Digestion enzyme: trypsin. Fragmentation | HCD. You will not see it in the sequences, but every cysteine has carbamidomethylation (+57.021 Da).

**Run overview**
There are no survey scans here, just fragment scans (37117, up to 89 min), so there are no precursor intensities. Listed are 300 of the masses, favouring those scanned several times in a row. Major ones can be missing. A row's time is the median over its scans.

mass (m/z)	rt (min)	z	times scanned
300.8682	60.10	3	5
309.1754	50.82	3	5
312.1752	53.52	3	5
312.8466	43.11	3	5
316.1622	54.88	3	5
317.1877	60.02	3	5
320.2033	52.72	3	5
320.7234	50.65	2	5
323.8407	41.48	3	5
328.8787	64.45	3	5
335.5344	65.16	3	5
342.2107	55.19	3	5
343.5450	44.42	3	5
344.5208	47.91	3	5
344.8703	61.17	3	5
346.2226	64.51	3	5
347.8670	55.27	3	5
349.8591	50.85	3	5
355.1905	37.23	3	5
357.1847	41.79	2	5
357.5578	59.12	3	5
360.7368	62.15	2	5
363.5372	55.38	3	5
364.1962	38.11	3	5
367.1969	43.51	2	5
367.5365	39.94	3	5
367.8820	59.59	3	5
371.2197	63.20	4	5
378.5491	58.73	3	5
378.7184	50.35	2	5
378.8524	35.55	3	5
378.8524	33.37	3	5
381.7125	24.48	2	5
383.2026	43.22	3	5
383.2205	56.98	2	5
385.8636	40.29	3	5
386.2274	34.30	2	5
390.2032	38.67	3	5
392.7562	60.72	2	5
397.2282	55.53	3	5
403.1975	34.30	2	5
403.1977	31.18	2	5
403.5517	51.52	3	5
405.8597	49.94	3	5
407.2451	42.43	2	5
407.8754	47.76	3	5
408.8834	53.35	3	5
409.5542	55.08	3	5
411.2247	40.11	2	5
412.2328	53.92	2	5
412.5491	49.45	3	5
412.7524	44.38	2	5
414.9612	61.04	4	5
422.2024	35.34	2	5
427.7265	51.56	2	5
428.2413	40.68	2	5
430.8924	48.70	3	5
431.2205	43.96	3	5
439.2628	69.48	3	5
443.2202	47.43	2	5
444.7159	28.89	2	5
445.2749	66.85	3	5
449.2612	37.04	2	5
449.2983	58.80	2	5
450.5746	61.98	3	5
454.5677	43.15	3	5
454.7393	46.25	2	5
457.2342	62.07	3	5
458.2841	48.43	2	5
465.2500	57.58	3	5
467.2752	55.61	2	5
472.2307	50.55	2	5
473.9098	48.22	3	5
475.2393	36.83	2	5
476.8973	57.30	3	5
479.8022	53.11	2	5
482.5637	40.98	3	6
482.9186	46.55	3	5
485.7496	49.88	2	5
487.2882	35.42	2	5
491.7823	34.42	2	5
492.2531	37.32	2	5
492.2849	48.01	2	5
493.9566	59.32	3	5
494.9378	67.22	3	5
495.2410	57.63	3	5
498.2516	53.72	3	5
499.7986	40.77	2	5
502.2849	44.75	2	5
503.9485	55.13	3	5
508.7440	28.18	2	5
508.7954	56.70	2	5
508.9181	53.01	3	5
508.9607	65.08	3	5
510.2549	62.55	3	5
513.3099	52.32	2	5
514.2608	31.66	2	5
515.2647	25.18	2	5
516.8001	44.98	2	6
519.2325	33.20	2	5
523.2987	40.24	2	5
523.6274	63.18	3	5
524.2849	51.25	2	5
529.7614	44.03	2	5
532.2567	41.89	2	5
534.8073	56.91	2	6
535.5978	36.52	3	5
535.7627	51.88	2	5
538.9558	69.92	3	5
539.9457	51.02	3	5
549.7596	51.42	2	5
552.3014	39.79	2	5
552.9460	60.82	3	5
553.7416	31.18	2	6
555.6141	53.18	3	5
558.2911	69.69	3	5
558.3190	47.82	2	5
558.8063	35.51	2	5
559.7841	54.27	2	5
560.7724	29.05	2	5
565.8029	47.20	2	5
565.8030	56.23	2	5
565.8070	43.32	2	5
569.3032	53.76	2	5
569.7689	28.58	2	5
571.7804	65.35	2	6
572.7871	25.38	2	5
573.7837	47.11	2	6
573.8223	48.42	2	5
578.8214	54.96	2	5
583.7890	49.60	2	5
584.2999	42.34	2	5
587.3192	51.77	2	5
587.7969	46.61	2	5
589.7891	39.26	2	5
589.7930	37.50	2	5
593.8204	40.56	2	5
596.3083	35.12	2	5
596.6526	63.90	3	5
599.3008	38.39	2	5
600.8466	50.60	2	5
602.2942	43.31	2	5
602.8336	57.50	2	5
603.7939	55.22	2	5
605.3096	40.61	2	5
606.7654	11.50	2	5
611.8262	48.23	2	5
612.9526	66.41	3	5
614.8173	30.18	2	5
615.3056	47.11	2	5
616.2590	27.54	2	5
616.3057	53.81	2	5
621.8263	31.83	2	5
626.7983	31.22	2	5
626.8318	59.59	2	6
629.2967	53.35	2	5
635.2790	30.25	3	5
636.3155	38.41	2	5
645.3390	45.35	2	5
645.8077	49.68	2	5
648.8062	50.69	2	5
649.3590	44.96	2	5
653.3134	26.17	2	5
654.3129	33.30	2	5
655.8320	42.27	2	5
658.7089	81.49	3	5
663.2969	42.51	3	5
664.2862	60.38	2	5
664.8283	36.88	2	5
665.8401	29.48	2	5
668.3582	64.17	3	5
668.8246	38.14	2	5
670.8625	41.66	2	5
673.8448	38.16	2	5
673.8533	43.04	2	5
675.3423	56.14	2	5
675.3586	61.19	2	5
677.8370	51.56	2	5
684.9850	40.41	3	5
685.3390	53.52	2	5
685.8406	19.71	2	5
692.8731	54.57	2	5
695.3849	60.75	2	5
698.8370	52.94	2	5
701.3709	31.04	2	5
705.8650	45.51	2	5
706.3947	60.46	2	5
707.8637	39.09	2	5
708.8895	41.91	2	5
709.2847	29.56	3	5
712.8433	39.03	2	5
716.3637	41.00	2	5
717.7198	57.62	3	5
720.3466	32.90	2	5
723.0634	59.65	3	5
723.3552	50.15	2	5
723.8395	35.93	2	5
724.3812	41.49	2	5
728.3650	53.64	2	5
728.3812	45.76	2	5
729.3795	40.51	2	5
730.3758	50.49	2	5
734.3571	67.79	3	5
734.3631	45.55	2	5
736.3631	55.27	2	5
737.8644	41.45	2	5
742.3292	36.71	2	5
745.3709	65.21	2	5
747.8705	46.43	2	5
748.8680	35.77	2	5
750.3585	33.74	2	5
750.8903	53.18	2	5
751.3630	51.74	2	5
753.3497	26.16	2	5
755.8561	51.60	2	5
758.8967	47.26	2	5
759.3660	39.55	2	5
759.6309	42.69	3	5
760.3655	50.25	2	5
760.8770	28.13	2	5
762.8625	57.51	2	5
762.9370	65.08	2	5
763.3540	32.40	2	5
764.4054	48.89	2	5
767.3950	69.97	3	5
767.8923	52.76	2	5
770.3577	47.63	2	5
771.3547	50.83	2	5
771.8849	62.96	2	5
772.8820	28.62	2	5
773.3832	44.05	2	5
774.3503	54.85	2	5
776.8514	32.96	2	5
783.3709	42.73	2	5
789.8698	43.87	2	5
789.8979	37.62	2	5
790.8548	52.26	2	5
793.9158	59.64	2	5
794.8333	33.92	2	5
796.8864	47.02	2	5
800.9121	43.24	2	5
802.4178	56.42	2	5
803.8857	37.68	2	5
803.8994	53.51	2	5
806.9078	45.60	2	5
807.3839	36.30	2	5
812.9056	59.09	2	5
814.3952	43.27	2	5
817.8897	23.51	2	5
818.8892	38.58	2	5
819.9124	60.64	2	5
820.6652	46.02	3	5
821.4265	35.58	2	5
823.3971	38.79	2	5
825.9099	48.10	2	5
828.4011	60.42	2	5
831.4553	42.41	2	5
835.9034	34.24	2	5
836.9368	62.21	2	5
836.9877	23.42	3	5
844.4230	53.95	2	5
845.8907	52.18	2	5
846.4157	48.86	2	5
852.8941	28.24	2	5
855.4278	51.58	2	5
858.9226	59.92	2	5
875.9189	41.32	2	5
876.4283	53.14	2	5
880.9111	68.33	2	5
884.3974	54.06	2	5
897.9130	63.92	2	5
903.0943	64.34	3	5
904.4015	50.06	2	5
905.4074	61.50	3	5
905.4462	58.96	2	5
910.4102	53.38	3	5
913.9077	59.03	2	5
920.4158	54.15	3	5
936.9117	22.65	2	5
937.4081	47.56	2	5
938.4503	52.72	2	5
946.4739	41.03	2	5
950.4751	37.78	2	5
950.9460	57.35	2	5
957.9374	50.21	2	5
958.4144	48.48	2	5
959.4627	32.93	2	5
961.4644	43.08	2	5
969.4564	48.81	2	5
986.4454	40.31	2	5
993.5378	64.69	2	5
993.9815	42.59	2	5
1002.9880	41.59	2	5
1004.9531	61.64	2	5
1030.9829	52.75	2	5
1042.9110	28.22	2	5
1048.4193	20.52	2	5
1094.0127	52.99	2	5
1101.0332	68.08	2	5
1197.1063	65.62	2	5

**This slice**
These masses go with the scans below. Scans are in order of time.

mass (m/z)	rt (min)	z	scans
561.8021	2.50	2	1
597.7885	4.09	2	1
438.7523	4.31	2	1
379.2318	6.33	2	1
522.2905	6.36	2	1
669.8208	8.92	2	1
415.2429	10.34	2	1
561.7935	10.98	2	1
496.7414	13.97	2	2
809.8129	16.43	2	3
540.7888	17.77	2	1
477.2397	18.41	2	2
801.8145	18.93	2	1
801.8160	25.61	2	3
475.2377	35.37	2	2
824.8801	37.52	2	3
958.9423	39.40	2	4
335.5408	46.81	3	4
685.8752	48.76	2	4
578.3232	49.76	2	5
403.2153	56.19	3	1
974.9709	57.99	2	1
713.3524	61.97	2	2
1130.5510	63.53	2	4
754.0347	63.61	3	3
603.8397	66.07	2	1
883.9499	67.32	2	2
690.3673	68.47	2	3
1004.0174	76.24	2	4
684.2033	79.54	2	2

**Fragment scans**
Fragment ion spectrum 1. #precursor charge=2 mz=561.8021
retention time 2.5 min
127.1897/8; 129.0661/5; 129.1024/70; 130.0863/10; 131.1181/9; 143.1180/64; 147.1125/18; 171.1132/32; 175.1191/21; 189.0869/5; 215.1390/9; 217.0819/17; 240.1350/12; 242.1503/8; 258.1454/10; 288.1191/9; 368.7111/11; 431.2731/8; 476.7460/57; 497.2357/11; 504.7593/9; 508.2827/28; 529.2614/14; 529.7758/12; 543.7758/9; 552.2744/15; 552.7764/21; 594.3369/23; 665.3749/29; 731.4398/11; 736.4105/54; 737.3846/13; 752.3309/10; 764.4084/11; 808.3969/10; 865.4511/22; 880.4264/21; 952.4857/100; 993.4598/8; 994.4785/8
Ions assigned: 143.12 is a2 | 171.11 is b2 | 175.12 is y1 | 189.09 is int. SE-CO | 217.08 is int. SE | 240.14 is b3-H2O | 258.15 is b3 | 288.12 is int. SEA | 368.71 is y6^2 | 431.27 is y3 | 476.75 is y8^2 | 529.26 is b6 | 594.34 is y4 | 665.37 is y5 | 736.41 is y6 | 865.45 is y7 | 952.49 is y8
ID: AVSEAAYQKR
Estimated probability: 99%

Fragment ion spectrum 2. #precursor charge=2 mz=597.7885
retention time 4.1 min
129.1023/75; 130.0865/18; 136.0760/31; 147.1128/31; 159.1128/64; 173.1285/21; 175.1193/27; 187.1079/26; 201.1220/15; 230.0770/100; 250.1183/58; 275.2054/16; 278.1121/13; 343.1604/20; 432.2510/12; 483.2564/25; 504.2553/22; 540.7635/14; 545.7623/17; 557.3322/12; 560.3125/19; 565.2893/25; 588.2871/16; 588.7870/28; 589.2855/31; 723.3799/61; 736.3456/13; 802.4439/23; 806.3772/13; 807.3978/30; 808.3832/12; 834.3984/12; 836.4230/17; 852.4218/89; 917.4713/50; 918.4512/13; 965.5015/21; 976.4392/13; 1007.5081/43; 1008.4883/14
Ions assigned: 136.08 is imm. Y | 175.12 is y1 | 230.08 is b2 | 343.16 is b3 | 432.25 is y3 | 483.26 is y7^2 | 560.31 is y4 | 588.79 is parent-H2O^2 | 589.29 is parent-NH3^2 | 723.38 is y5 | 834.40 is y6-H2O | 852.42 is y6 | 965.50 is y7
ID: DNIEYQKER
Estimated probability: 99%

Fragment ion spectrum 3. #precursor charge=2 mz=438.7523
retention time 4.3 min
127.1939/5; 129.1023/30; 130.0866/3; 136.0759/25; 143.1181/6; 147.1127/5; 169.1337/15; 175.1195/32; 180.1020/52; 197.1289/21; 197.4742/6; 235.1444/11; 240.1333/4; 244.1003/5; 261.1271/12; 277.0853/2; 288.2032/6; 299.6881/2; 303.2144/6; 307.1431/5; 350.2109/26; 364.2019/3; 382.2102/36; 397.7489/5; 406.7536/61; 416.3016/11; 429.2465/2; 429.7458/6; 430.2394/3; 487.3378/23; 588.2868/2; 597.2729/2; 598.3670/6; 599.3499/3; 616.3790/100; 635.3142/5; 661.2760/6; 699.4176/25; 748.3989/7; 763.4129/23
Ions assigned: 175.12 is y1 | 197.13 is b2-CH4SO | 261.13 is b2 | 277.09 is int. M(+15.99)E | 299.69 is y5-H2O^2 | 303.21 is y2 | 350.21 is y6-CH4SO^2 | 382.21 is y6^2 | 406.75 is parent-CH4SO^2 | 416.30 is y3 | 429.75 is parent-H2O^2 | 430.24 is parent-NH3^2 | 487.34 is y4 | 598.37 is y5-H2O | 599.35 is y5-NH3 | 616.38 is y5 | 699.42 is y6-CH4SO | 763.41 is y6
ID: LM(+15.99)EALKR
Estimated probability: 98%

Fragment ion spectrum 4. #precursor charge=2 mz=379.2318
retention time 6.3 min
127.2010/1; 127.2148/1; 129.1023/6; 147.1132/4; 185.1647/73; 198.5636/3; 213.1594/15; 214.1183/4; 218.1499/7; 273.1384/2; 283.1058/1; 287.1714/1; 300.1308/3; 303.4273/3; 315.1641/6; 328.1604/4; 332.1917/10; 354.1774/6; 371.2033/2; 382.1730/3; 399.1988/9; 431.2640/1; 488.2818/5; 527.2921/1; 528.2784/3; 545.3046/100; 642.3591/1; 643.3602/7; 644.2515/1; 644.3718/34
Ions assigned: 129.10 is y1-H2O | 147.11 is y1 | 185.16 is a2 | 213.16 is b2 | 214.12 is int. VN | 218.15 is y2 | 315.16 is y3-NH3 | 328.16 is int. GGVN | 332.19 is y3 | 431.26 is y4 | 488.28 is y5 | 528.28 is y6-NH3 | 545.30 is y6 | 644.37 is y7
ID: IVGGVNAK
Estimated probability: 99%

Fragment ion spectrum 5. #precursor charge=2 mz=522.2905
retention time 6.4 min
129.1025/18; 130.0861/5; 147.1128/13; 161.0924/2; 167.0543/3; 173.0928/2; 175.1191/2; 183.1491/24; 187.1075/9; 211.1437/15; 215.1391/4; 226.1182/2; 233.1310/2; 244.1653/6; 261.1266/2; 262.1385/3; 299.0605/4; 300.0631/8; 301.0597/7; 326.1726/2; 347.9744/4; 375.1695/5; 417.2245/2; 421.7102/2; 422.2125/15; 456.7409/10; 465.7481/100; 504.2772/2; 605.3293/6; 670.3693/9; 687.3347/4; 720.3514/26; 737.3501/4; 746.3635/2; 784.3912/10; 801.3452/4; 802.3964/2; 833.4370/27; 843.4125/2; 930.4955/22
Ions assigned: 129.10 is y1-H2O | 130.09 is y1-NH3 | 147.11 is y1 | 183.15 is a2 | 211.14 is b2 | 262.14 is y2 | 326.17 is int. PLD | 417.22 is y7^2 | 456.74 is y8-H2O^2 | 465.75 is y8^2 | 504.28 is y4 | 605.33 is y5 | 720.35 is y6 | 833.44 is y7 | 930.50 is y8
ID: IPLDTNKDK
Estimated probability: 99%

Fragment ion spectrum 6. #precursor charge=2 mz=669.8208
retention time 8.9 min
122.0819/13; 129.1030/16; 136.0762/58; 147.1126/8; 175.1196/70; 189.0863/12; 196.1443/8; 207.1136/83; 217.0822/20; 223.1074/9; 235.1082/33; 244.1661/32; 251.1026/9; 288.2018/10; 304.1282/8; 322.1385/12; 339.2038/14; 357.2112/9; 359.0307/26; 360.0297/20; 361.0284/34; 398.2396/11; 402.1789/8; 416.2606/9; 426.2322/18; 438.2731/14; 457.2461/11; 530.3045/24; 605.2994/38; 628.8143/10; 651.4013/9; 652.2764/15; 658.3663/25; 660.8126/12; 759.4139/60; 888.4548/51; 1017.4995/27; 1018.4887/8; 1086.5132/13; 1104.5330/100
Ions assigned: 136.08 is imm. Y | 175.12 is y1 | 189.09 is int. SE-CO | 207.11 is a2 | 217.08 is int. SE | 223.11 is int. YS-CO | 235.11 is b2 | 251.10 is int. YS | 288.20 is y2 | 304.13 is b3-H2O | 322.14 is b3 | 416.26 is y3 | 530.30 is y4 | 658.37 is y5 | 660.81 is parent-H2O^2 | 759.41 is y6 | 888.45 is y7 | 1017.50 is y8 | 1086.51 is y9-H2O | 1104.53 is y9
ID: AYSEETQNQIR
Estimated probability: 99%

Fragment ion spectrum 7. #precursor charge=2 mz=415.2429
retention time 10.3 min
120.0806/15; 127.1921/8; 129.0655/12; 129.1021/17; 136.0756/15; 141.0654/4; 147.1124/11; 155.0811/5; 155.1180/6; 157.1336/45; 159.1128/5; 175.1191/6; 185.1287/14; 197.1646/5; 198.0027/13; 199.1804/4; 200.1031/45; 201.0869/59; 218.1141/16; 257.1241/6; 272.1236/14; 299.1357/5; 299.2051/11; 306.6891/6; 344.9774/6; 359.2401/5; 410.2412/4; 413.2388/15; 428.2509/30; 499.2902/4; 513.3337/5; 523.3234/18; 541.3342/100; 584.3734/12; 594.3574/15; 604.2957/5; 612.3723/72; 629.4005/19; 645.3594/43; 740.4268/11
Ions assigned: 157.13 is int. LA-CO | 185.13 is int. LA | 200.10 is y2-H2O | 201.09 is y2-NH3 | 218.11 is y2 | 272.12 is y3-NH3 | 299.21 is b3 | 306.69 is b6^2 | 410.24 is b4-H2O | 413.24 is int. AVEL | 428.25 is b4 | 523.32 is b5-H2O | 541.33 is b5 | 584.37 is a6 | 594.36 is b6-H2O | 612.37 is b6 | 740.43 is b7
ID: KAVELAQA
Estimated probability: 95%

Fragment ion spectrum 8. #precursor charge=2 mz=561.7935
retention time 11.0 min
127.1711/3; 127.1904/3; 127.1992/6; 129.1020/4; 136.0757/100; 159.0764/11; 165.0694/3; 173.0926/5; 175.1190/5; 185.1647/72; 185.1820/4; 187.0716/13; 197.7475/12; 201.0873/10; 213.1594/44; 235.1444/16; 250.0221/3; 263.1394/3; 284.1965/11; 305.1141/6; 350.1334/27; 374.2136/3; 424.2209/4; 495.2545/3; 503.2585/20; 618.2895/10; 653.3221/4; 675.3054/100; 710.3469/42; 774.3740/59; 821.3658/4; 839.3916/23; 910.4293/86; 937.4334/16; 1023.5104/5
Ions assigned: 129.10 is y1-H2O | 136.08 is imm. Y | 159.08 is int. GT | 173.09 is int. TA | 185.16 is a2 | 187.07 is int. EG | 201.09 is int. AE | 213.16 is b2 | 284.20 is b3 | 424.22 is y3 | 495.25 is y4 | 503.26 is y10-H2O^2 | 653.32 is y6 | 710.35 is y7 | 821.37 is y8-H2O | 839.39 is y8 | 910.43 is y9 | 1023.51 is y10
ID: VLAEGGTANYK
Estimated probability: 99%

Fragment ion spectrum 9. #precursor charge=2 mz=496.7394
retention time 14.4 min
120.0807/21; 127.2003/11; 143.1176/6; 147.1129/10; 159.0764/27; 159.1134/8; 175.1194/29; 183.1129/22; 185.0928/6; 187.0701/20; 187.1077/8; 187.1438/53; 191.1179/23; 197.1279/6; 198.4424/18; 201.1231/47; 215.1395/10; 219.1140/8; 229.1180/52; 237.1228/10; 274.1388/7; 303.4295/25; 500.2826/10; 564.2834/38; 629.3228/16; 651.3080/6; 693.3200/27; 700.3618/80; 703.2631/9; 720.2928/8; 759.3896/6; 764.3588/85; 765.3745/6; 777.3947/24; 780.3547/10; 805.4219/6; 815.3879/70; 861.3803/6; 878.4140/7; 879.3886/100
Ions assigned: 159.08 is int. DA-CO | 175.12 is y1 | 187.07 is int. DA | 201.12 is a2 | 229.12 is b2 | 500.28 is y4-CH4SO | 564.28 is y4 | 629.32 is y5-CH4SO | 693.32 is y5 | 700.36 is y6-CH4SO | 764.36 is y6 | 815.39 is y7-CH4SO | 861.38 is y7-H2O | 879.39 is y7
ID: IDAEEM(+15.99)IR
Estimated probability: 50%
Could also be: LDAEEM(+15.99)LR 50%
The I/L forms fit the peaks equally well.

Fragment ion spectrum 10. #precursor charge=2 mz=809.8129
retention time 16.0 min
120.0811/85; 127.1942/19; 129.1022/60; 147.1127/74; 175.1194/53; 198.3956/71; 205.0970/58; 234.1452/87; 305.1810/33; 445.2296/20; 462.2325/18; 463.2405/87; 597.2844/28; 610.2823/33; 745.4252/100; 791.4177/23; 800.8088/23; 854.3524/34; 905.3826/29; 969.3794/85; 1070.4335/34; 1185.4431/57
Ions assigned: 120.08 is imm. F | 129.10 is y1-H2O | 147.11 is y1 | 205.10 is b2 | 234.15 is y2 | 305.18 is y3 | 610.28 is y6 | 800.81 is parent-H2O^2 | 854.35 is y8 | 905.38 is y9-CH4SO | 969.38 is y9 | 1070.43 is y10 | 1185.44 is y11
ID: FGGGDDTDDEM(+15.99)SAASK
Estimated probability: 99%

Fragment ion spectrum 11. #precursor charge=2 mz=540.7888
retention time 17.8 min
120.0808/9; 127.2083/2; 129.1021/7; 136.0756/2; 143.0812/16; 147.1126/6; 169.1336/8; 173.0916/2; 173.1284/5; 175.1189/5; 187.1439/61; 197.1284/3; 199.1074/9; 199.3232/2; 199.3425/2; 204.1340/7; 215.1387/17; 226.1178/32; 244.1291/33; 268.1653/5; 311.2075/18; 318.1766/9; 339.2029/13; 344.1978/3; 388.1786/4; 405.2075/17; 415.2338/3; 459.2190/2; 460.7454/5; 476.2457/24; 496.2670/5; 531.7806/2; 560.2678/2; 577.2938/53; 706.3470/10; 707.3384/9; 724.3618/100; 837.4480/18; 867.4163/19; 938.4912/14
Ions assigned: 120.08 is imm. F | 129.10 is y1-H2O | 143.08 is b2 | 147.11 is y1 | 173.09 is int. AT | 187.14 is int. TL-CO | 197.13 is int. TL-H2O | 204.13 is y2 | 215.14 is int. TL | 226.12 is b3-H2O | 244.13 is b3 | 318.18 is y3 | 339.20 is b4-H2O | 388.18 is y4-NH3 | 405.21 is y4 | 459.22 is y5-NH3 | 460.75 is y9-H2O^2 | 476.25 is y5 | 496.27 is y10-H2O^2 | 531.78 is parent-H2O^2 | 560.27 is y6-NH3 | 577.29 is y6 | 706.35 is y7-H2O | 707.34 is y7-NH3 | 724.36 is y7 | 837.45 is y8 | 938.49 is y9
ID: AATLFTASNGK
Estimated probability: 99%

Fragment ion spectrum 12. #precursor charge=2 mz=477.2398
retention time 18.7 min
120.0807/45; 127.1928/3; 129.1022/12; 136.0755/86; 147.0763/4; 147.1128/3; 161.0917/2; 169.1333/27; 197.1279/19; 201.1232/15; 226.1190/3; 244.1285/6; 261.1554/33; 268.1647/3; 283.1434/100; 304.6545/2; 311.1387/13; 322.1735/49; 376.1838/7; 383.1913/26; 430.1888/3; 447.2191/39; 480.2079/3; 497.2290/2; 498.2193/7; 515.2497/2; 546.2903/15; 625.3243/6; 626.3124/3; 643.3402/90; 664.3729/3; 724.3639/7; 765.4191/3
Ions assigned: 120.08 is imm. F | 129.10 is y1-H2O | 136.08 is imm. Y | 147.11 is y1 | 169.13 is int. PV-CO | 197.13 is int. PV | 244.13 is y2-NH3 | 261.16 is y2 | 268.16 is int. PVA | 283.14 is a2 | 311.14 is b2 | 322.17 is y6^2 | 376.18 is y3 | 383.19 is int. PVAD | 430.19 is y4-NH3 | 447.22 is y4 | 546.29 is y5 | 625.32 is y6-H2O | 626.31 is y6-NH3 | 643.34 is y6
ID: YFPVADNK
Estimated probability: 99%

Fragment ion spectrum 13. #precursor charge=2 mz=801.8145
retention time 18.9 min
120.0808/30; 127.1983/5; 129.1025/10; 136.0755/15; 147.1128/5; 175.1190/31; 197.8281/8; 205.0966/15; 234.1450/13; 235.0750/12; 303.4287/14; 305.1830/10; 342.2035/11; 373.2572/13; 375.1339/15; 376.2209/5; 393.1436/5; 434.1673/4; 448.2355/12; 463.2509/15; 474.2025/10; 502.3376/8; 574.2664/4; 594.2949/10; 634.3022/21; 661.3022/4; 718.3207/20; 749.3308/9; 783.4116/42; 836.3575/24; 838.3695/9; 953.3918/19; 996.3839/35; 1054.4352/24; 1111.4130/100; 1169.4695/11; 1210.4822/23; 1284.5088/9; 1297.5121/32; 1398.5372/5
Against scan 10, the neutral mass is about 16.00 Da lighter. Shared peaks include scan 10's b2, y1, y2 and y3. Shifted by that mass: that scan's y6 to 594.29, y8 to 838.37, y9 to 953.39, y10 to 1054.44, y11 to 1169.47.
Ions assigned: 120.08 is imm. F | 129.10 is y1-H2O | 147.11 is y1 | 205.10 is b2 | 234.15 is y2 | 305.18 is y3 | 376.22 is y4 | 434.17 is b5 | 463.25 is y5 | 594.29 is y6 | 838.37 is y8 | 953.39 is y9 | 1054.44 is y10 | 1169.47 is y11 | 1284.51 is y12 | 1398.54 is y14
ID: FGGGDDTDDEMSAASK
Estimated probability: 99%

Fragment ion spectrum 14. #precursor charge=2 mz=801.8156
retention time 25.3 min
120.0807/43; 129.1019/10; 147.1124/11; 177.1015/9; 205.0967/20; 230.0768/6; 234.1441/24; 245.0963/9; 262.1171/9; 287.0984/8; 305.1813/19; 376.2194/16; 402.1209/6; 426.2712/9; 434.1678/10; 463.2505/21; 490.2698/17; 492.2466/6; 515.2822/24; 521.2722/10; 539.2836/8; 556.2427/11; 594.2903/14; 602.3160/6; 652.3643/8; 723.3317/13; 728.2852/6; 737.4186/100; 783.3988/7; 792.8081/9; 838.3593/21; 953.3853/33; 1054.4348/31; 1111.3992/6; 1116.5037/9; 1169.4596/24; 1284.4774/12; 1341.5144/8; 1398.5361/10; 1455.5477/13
The same precursor as scan 13, but 6 min later. Shared peaks include that scan's y4, y5, y6, y8, y9, y10, y11 and y14.
Ions assigned: 120.08 is imm. F | 129.10 is y1-H2O | 147.11 is y1 | 177.10 is a2 | 205.10 is b2 | 230.08 is int. GGD | 234.14 is y2 | 262.12 is b3 | 287.10 is int. GGGD | 305.18 is y3 | 376.22 is y4 | 434.17 is b5 | 463.25 is y5 | 594.29 is y6 | 723.33 is y7 | 728.29 is y15^2 | 792.81 is parent-H2O^2 | 838.36 is y8 | 953.39 is y9 | 1054.43 is y10 | 1169.46 is y11 | 1284.48 is y12 | 1341.51 is y13 | 1398.54 is y14 | 1455.55 is y15
ID: FGGGDDTDDEMSAASK
Estimated probability: 99%

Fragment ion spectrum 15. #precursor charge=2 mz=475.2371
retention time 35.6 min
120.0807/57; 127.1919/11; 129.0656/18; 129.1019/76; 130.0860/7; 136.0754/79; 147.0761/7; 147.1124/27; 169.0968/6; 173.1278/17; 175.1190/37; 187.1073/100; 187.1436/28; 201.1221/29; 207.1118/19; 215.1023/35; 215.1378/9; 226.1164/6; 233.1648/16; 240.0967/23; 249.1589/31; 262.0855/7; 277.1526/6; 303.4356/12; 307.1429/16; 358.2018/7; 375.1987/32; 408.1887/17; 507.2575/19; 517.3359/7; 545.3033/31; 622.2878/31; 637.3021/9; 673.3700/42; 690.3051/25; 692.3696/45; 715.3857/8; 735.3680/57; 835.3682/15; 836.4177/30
Ions assigned: 129.10 is y1-H2O | 130.09 is y1-NH3 | 147.11 is y1 | 187.11 is a2 | 215.10 is b2 | 307.14 is y2 | 408.19 is y3 | 507.26 is y4 | 622.29 is y5 | 735.37 is y6
ID: DVLDVTCK
Estimated probability: 95%

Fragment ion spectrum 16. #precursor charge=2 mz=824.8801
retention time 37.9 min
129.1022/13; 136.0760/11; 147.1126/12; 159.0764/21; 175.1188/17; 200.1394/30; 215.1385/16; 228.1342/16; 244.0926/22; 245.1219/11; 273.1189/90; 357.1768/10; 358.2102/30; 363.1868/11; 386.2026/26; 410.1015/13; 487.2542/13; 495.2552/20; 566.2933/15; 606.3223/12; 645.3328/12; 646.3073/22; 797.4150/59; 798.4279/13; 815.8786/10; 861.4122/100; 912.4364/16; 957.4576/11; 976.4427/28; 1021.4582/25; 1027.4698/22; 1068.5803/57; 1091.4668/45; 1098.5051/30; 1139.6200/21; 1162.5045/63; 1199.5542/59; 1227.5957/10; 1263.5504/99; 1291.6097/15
Ions assigned: 159.08 is b2 | 175.12 is y1 | 200.14 is int. NI-CO | 215.14 is int. IT | 228.13 is int. NI | 245.12 is a3 | 273.12 is b3 | 358.21 is a4 | 386.20 is b4 | 487.25 is b5 | 797.42 is y7-CH4SO | 815.88 is parent-H2O^2 | 861.41 is y7 | 912.44 is y8-CH4SO | 976.44 is y8 | 1027.47 is y9-CH4SO | 1091.47 is y9 | 1098.51 is y10-CH4SO | 1162.50 is y10 | 1199.55 is y11-CH4SO | 1263.55 is y11
ID: SANITADDPEEM(+15.99)IAR
Estimated probability: 98%

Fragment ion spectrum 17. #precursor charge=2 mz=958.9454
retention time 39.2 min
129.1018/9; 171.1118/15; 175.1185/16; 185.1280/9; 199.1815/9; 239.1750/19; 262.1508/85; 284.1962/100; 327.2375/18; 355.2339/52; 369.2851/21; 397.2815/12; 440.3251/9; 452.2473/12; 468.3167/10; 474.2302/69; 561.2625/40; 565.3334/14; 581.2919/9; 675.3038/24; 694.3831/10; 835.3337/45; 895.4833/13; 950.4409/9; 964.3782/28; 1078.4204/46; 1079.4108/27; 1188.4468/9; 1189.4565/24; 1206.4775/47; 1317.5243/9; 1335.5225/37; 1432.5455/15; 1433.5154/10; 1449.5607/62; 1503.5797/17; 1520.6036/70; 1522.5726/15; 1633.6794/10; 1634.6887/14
Ions assigned: 171.11 is b2 | 175.12 is y1 | 185.13 is int. IA | 262.15 is y2 | 284.20 is b3 | 355.23 is int. GIIA | 369.29 is a4 | 397.28 is b4 | 440.33 is a5 | 468.32 is b5 | 474.23 is y4 | 561.26 is y5 | 565.33 is b6-NH3 | 675.30 is y6 | 835.33 is y7 | 964.38 is y8 | 1078.42 is y9 | 1189.46 is y10-NH3 | 1206.48 is y10 | 1335.52 is y11 | 1432.55 is y12-NH3 | 1449.56 is y12 | 1503.58 is y13-NH3 | 1520.60 is y13 | 1633.68 is y14 | 1634.69 is y14 M+1
ID: IGIIANEQNECNSPDSR
Estimated probability: 99%

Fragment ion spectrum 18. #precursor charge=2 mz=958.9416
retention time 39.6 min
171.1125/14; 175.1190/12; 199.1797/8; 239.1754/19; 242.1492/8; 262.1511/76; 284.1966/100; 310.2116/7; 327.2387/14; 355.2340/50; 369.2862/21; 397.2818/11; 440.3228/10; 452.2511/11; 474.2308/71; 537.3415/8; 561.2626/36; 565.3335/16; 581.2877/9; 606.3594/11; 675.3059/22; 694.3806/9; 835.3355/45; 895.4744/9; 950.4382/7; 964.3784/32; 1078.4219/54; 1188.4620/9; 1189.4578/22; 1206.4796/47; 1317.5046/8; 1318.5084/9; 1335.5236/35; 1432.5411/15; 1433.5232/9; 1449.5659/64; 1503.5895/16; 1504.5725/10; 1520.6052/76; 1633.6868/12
The same precursor as scan 17 and at about the same time. The peaks in common include scan 17's y7, y8, y9, y10, y11, y12, y13 and y14.
Ions assigned: 171.11 is b2 | 175.12 is y1 | 262.15 is y2 | 284.20 is b3 | 355.23 is int. GIIA | 369.29 is a4 | 397.28 is b4 | 474.23 is y4 | 561.26 is y5 | 565.33 is b6-NH3 | 675.31 is y6 | 694.38 is b7-NH3 | 835.34 is y7 | 964.38 is y8 | 1078.42 is y9 | 1188.46 is y10-H2O | 1189.46 is y10-NH3 | 1206.48 is y10 | 1317.50 is y11-H2O | 1318.51 is y11-NH3 | 1335.52 is y11 | 1432.54 is y12-NH3 | 1449.57 is y12 | 1503.59 is y13-NH3 | 1520.61 is y13 | 1633.69 is y14
ID: IGIIANEQNECNSPDSR
Estimated probability: 99%

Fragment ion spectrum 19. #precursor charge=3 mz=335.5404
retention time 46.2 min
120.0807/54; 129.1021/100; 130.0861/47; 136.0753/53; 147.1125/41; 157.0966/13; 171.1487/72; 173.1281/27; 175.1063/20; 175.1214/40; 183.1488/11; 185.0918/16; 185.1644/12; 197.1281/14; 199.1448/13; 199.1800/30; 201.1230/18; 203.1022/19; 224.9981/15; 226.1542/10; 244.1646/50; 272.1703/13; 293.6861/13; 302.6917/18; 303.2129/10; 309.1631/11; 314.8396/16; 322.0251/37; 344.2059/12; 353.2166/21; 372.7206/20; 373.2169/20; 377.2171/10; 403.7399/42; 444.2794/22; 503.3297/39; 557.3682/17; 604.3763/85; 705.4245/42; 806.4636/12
Ions assigned: 171.15 is a2 | 175.12 is y1 | 199.14 is b2 | 293.69 is y5-H2O^2 | 302.69 is y5^2 | 303.21 is y2 | 344.21 is y6-H2O^2 | 353.22 is y6^2 | 403.74 is y7^2 | 503.33 is y4 | 604.38 is y5 | 705.42 is y6 | 806.46 is y7
ID: VVTTTSIKR
Estimated probability: 99%

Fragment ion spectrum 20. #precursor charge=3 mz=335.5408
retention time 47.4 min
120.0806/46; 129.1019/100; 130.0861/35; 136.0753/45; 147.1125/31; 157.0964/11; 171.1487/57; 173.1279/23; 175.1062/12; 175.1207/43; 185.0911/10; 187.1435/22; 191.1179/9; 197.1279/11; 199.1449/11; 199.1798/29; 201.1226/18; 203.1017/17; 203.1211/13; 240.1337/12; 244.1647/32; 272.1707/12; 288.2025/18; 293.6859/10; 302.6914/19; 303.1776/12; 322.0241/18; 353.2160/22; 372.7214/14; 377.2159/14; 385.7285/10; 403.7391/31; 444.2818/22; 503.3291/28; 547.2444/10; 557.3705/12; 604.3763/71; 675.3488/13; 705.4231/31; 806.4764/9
Same precursor as scan 19. The peaks in common include that scan's y1, y4, y5, y5^2, y6, y6^2, y7 and y7^2.
Ions assigned: 171.15 is a2 | 175.12 is y1 | 199.14 is b2 | 293.69 is y5-H2O^2 | 302.69 is y5^2 | 353.22 is y6^2 | 403.74 is y7^2 | 503.33 is y4 | 604.38 is y5 | 705.42 is y6 | 806.48 is y7
ID: VVTTTSIKR
Estimated probability: 99%

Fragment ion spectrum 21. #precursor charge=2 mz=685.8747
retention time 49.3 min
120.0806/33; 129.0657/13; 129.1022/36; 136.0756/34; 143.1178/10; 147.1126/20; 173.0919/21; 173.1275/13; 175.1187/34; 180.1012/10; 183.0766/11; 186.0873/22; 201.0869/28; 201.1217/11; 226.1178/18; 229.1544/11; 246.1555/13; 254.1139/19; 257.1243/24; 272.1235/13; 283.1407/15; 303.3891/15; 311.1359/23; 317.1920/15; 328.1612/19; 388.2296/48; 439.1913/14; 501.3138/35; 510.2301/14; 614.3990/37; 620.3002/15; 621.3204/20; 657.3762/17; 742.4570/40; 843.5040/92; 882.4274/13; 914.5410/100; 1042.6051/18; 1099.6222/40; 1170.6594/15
Ions assigned: 129.07 is int. AG | 173.09 is a2 | 175.12 is y1 | 183.08 is b2-H2O | 186.09 is int. GQ | 201.09 is b2 | 246.16 is y2 | 254.11 is b3-H2O | 257.12 is int. AGQ | 272.12 is b3 | 311.14 is b4-H2O | 317.19 is y3 | 328.16 is int. AAGQ | 388.23 is y4 | 439.19 is b5-H2O | 501.31 is y5 | 510.23 is b6-H2O | 614.40 is y6 | 742.46 is y7 | 843.50 is y8 | 914.54 is y9 | 1042.61 is y10 | 1099.62 is y11 | 1170.66 is y12
ID: EAAGQATQLIAAAR
Estimated probability: 99%

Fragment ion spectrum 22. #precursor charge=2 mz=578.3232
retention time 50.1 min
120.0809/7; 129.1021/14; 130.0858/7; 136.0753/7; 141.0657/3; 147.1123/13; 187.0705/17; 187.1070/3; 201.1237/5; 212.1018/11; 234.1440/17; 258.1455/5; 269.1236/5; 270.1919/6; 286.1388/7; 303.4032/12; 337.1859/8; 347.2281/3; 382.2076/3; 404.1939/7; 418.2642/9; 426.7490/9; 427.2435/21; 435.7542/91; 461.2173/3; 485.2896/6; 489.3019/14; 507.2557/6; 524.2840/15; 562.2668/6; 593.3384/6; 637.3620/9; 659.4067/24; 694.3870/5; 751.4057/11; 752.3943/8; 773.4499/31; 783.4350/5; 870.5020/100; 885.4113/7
Ions assigned: 129.10 is y1-H2O | 130.09 is y1-NH3 | 147.11 is y1 | 187.07 is b2 | 201.12 is int. IS | 212.10 is int. PN | 234.14 is y2 | 258.15 is a3 | 269.12 is int. PNG | 286.14 is b3 | 347.23 is y3 | 382.21 is int. PNGL | 418.26 is y4 | 426.75 is y9-H2O^2 | 427.24 is y9-NH3^2 | 435.75 is y9^2 | 485.29 is y10^2 | 489.30 is y5 | 524.28 is int. PNGLAA | 659.41 is y7 | 773.45 is y8 | 870.50 is y9
ID: ADVPNGLAAISK
Estimated probability: 50%
Could also be: ADVPNGLAALSK 50%
The I/L forms fit the peaks equally well.

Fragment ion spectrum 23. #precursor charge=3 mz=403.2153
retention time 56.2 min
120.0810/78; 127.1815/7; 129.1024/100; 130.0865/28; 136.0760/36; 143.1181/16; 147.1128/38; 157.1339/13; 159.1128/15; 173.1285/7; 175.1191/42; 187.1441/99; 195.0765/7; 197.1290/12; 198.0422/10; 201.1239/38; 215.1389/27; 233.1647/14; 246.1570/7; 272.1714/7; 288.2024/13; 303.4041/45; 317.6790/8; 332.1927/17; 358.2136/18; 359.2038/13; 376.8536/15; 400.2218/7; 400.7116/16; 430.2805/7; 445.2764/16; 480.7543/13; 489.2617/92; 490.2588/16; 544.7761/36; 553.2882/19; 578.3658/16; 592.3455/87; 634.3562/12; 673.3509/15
Ions assigned: 120.08 is imm. F | 175.12 is y1 | 246.16 is y2 | 358.21 is y6^2 | 430.28 is y4 | 480.75 is y8-NH3^2 | 489.26 is y8^2 | 544.78 is y9-NH3^2 | 553.29 is y9^2
ID: TQFDRELAAR with an M+1 precursor
Estimated probability: 99%

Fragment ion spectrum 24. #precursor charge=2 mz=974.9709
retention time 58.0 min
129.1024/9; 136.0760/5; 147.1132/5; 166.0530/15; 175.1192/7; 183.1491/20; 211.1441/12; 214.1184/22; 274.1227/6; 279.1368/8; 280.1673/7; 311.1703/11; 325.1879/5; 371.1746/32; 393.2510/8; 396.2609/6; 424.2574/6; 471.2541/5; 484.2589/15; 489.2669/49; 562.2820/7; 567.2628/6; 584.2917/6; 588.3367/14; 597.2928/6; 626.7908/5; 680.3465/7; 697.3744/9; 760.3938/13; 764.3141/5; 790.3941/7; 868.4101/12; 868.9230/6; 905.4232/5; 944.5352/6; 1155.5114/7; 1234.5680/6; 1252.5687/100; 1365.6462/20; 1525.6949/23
Ions assigned: 129.10 is y1-H2O | 136.08 is imm. Y | 147.11 is y1 | 183.15 is int. PI-CO | 211.14 is int. PI | 214.12 is b2 | 274.12 is int. IC | 311.17 is b3 | 325.19 is int. NPI | 371.17 is int. PIC | 396.26 is a4 | 424.26 is b4 | 471.25 is y5-H2O | 484.26 is int. PICL | 489.27 is y5 | 567.26 is b5-NH3 | 584.29 is b5 | 588.34 is y6 | 626.79 is y12^2 | 680.35 is b6-NH3 | 697.37 is b6 | 790.39 is y8 | 868.41 is y16^2 | 905.42 is y9 | 1155.51 is y11 | 1234.57 is y12-H2O | 1252.57 is y12 | 1365.65 is y13 | 1525.69 is y14
ID: VNPICLPSYDSDVPTGSK
Estimated probability: 99%

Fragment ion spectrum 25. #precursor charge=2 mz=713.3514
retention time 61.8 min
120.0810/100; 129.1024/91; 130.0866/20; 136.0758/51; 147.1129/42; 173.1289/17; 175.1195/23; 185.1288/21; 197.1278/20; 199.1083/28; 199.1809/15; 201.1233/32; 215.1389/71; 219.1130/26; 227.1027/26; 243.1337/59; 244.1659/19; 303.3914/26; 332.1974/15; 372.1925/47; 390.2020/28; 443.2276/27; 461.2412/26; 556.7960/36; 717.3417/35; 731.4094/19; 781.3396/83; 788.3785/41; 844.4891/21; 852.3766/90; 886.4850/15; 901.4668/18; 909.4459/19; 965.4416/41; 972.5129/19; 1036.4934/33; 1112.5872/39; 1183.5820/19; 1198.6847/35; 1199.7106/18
Ions assigned: 120.08 is imm. F | 129.10 is y1-H2O | 130.09 is y1-NH3 | 147.11 is y1 | 185.13 is int. AL | 215.14 is a2 | 219.11 is int. FA | 243.13 is b2 | 332.20 is int. LFA | 372.19 is b3-H2O | 390.20 is b3 | 443.23 is b4-H2O | 461.24 is b4 | 717.34 is y7-CH4SO | 781.34 is y7 | 788.38 is y8-CH4SO | 852.38 is y8 | 901.47 is y9-CH4SO | 1036.49 is y10
ID: ELFALAGSM(+15.99)EDVK
Estimated probability: 99%

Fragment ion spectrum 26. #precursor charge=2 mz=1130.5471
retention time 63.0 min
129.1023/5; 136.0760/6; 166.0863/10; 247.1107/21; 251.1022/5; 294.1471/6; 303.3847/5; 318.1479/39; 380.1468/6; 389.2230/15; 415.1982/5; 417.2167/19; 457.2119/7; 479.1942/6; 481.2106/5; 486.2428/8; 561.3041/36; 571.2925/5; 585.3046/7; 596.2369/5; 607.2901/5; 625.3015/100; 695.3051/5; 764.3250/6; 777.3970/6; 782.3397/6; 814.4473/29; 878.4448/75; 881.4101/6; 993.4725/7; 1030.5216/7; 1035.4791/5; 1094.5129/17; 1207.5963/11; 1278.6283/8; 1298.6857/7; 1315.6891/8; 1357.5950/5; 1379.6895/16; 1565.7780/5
Ions assigned: 129.10 is y1-H2O | 136.08 is imm. Y | 247.11 is b2 | 294.15 is y2 | 318.15 is b3 | 389.22 is a4 | 417.22 is b4 | 457.21 is y3 | 479.19 is int. PAYM(+15.99) | 481.21 is int. M(+15.99)AVY | 561.30 is y5-CH4SO | 585.30 is int. PGVPAY | 625.30 is y5 | 695.31 is b6 | 764.33 is b7-H2O | 782.34 is b7 | 814.45 is y8-CH4SO | 878.44 is y8 | 881.41 is b8 | 993.47 is y9 | 1030.52 is y10-CH4SO | 1035.48 is b10-H2O | 1094.51 is y10 | 1207.60 is y11 | 1278.63 is y12 | 1315.69 is y13-CH4SO | 1379.69 is y13 | 1565.78 is y15
ID: VM(+15.99)AVYDSVTAITDPGVPAYM(+15.99)K
Estimated probability: 99%

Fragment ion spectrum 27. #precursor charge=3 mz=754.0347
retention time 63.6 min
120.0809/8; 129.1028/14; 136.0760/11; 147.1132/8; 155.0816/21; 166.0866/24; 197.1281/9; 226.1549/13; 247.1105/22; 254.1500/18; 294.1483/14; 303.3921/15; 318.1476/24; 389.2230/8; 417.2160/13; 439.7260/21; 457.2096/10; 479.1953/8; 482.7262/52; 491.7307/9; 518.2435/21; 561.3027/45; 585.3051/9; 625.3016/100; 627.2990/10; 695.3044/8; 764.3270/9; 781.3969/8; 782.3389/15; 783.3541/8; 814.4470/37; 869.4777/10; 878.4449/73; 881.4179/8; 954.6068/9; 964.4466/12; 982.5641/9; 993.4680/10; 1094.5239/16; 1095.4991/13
Same neutral mass as scan 26, at another charge. Shared peaks include that scan's b7, b8, y2, y3, y5, y8, y9 and y10.
Ions assigned: 129.10 is y1-H2O | 136.08 is imm. Y | 147.11 is y1 | 155.08 is int. PG | 197.13 is int. VP | 247.11 is b2 | 254.15 is b3-CH4SO | 294.15 is y2 | 318.15 is b3 | 389.22 is a4 | 417.22 is b4 | 439.73 is y8^2 | 457.21 is y3 | 479.20 is int. PAYM(+15.99) | 561.30 is y5-CH4SO | 585.31 is int. PGVPAY | 625.30 is y5 | 695.30 is b6 | 764.33 is b7-H2O | 781.40 is y7 | 782.34 is b7 | 814.45 is y8-CH4SO | 878.44 is y8 | 881.42 is b8 | 964.45 is b9-H2O | 993.47 is y9 | 1094.52 is y10
ID: VM(+15.99)AVYDSVTAITDPGVPAYM(+15.99)K
Estimated probability: 99%

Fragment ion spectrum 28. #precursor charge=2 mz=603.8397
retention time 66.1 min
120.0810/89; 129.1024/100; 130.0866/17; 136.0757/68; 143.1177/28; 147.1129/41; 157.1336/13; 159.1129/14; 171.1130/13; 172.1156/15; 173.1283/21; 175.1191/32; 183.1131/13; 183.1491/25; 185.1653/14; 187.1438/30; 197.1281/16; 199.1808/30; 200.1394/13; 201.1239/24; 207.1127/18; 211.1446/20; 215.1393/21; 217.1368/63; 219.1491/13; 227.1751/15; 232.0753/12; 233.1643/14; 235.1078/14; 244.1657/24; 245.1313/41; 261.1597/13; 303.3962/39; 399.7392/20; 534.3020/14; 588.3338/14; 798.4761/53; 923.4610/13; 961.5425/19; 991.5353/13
Ions assigned: 129.10 is y1-H2O | 130.09 is y1-NH3 | 136.08 is imm. Y | 147.11 is y1 | 200.14 is y2-H2O | 201.12 is y2-NH3 | 217.14 is a2 | 245.13 is b2 | 399.74 is y8^2 | 588.33 is y6 | 798.48 is y8 | 961.54 is y9
ID: MLYPLAVEAAK with an M+1 precursor
Estimated probability: 70%

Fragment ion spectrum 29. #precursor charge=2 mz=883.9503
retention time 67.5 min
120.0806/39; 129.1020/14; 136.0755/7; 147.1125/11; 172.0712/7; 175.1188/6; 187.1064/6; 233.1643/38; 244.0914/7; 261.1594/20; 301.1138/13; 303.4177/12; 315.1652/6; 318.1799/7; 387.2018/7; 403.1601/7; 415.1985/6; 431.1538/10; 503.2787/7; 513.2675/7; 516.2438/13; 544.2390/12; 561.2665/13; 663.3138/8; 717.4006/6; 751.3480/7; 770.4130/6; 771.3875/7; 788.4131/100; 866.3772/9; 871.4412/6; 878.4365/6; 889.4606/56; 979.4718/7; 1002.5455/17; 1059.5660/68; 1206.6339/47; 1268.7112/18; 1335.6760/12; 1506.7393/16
Ions assigned: 120.08 is imm. F | 129.10 is y1-H2O | 147.11 is y1 | 172.07 is int. GN | 233.16 is a2 | 244.09 is int. NE | 261.16 is b2 | 301.11 is int. GNE | 318.18 is b3 | 415.20 is b4-NH3 | 503.28 is y4 | 513.27 is int. PSTNL | 544.24 is b5-NH3 | 561.27 is b5 | 771.39 is y7-NH3 | 788.41 is y7 | 878.44 is b8 | 889.46 is y8 | 1002.55 is y9 | 1059.57 is y10 | 1206.63 is y11 | 1335.68 is y12 | 1506.74 is y14
ID: FLGNEFGLTPSTNLEK
Estimated probability: 99%

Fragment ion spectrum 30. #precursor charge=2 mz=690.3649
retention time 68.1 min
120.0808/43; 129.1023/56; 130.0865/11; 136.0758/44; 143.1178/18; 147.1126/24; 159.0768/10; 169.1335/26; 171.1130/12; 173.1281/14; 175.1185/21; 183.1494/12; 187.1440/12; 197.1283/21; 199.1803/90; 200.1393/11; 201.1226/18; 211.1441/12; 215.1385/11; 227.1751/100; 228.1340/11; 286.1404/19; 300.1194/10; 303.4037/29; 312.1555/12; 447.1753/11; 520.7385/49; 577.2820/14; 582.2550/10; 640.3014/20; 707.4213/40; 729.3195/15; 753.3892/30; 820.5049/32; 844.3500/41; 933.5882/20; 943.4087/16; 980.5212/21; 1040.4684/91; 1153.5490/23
Ions assigned: 120.08 is imm. F | 129.10 is y1-H2O | 130.09 is y1-NH3 | 147.11 is y1 | 169.13 is int. PV-CO | 183.15 is int. LP-CO | 197.13 is int. PV | 199.18 is a2 | 211.14 is int. LP | 227.18 is b2 | 312.16 is int. PVD | 520.74 is y9^2 | 577.28 is y10^2 | 582.26 is y5 | 729.32 is y6 | 844.35 is y7 | 943.41 is y8 | 1040.47 is y9 | 1153.55 is y10
ID: IILPVDFTCSSK
Estimated probability: 99%

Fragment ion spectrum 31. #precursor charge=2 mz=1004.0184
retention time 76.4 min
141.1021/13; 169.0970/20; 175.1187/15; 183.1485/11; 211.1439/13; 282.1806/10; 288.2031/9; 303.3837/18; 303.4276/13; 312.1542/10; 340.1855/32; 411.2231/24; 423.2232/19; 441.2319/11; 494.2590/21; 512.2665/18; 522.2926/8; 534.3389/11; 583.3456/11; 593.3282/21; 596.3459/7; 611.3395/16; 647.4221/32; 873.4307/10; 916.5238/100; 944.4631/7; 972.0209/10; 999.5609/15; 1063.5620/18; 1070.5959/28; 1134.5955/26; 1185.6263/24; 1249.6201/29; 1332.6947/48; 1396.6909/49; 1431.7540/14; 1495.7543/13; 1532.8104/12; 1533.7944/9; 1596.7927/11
Ions assigned: 141.10 is a2 | 169.10 is b2 | 175.12 is y1 | 183.15 is int. PL-CO | 211.14 is int. PL | 282.18 is b3 | 288.20 is y2 | 340.19 is int. PLE | 411.22 is b4 | 441.23 is int. PLET | 494.26 is b5-H2O | 512.27 is b5 | 534.34 is y4 | 583.35 is a6 | 593.33 is b6-H2O | 611.34 is b6 | 647.42 is y5 | 873.43 is b8 | 916.52 is y8 | 944.46 is b9 | 972.02 is parent-CH4SO^2 | 999.56 is y9-CH4SO | 1063.56 is y9 | 1070.60 is y10-CH4SO | 1134.60 is y10 | 1185.63 is y11-CH4SO | 1249.62 is y11 | 1332.69 is y12-CH4SO | 1396.69 is y12 | 1431.75 is y13-CH4SO | 1495.75 is y13 | 1532.81 is y14-CH4SO | 1596.79 is y14
ID: APLETVFDAM(+15.99)PGDIFVLR
Estimated probability: 80%
Could also be: APIETVFDAM(+15.99)PGDLFVLR 15%
The I/L forms fit the peaks equally well.

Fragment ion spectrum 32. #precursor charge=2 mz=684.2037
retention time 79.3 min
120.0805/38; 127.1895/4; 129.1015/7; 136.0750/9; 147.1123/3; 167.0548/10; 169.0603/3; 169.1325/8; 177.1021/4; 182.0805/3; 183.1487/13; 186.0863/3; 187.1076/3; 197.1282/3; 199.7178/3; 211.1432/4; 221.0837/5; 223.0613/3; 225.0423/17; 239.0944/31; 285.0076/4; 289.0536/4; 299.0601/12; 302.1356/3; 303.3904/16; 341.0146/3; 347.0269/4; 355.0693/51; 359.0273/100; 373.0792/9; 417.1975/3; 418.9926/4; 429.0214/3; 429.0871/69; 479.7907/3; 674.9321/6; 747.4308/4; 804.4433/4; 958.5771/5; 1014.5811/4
Ions assigned: none
ID: no confident match

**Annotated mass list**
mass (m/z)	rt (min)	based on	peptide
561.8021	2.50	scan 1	AVSEAAYQKR
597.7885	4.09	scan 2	DNIEYQKER
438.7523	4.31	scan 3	LM(+15.99)EALKR
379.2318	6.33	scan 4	IVGGVNAK
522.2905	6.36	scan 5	IPLDTNKDK
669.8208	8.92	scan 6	AYSEETQNQIR
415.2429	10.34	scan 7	KAVELAQA
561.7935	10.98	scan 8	VLAEGGTANYK
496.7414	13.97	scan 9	IDAEEM(+15.99)IR (I or L uncertain)
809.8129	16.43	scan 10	FGGGDDTDDEM(+15.99)SAASK
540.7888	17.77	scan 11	AATLFTASNGK
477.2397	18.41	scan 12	YFPVADNK
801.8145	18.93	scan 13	FGGGDDTDDEMSAASK
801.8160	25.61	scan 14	FGGGDDTDDEMSAASK
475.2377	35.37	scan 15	DVLDVTCK
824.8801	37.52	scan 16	SANITADDPEEM(+15.99)IAR
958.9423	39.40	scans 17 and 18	IGIIANEQNECNSPDSR
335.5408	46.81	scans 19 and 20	VVTTTSIKR
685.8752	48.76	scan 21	EAAGQATQLIAAAR
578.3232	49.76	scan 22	ADVPNGLAAISK (I or L uncertain)
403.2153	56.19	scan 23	TQFDRELAAR with an M+1 precursor
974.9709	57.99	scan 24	VNPICLPSYDSDVPTGSK
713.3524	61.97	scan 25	ELFALAGSM(+15.99)EDVK
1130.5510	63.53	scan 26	VM(+15.99)AVYDSVTAITDPGVPAYM(+15.99)K
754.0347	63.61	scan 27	VM(+15.99)AVYDSVTAITDPGVPAYM(+15.99)K
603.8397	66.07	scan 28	MLYPLAVEAAK with an M+1 precursor (uncertain)
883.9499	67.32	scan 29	FLGNEFGLTPSTNLEK
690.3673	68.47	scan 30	IILPVDFTCSSK
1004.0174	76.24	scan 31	APLETVFDAM(+15.99)PGDIFVLR (I or L uncertain)
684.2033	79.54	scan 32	no label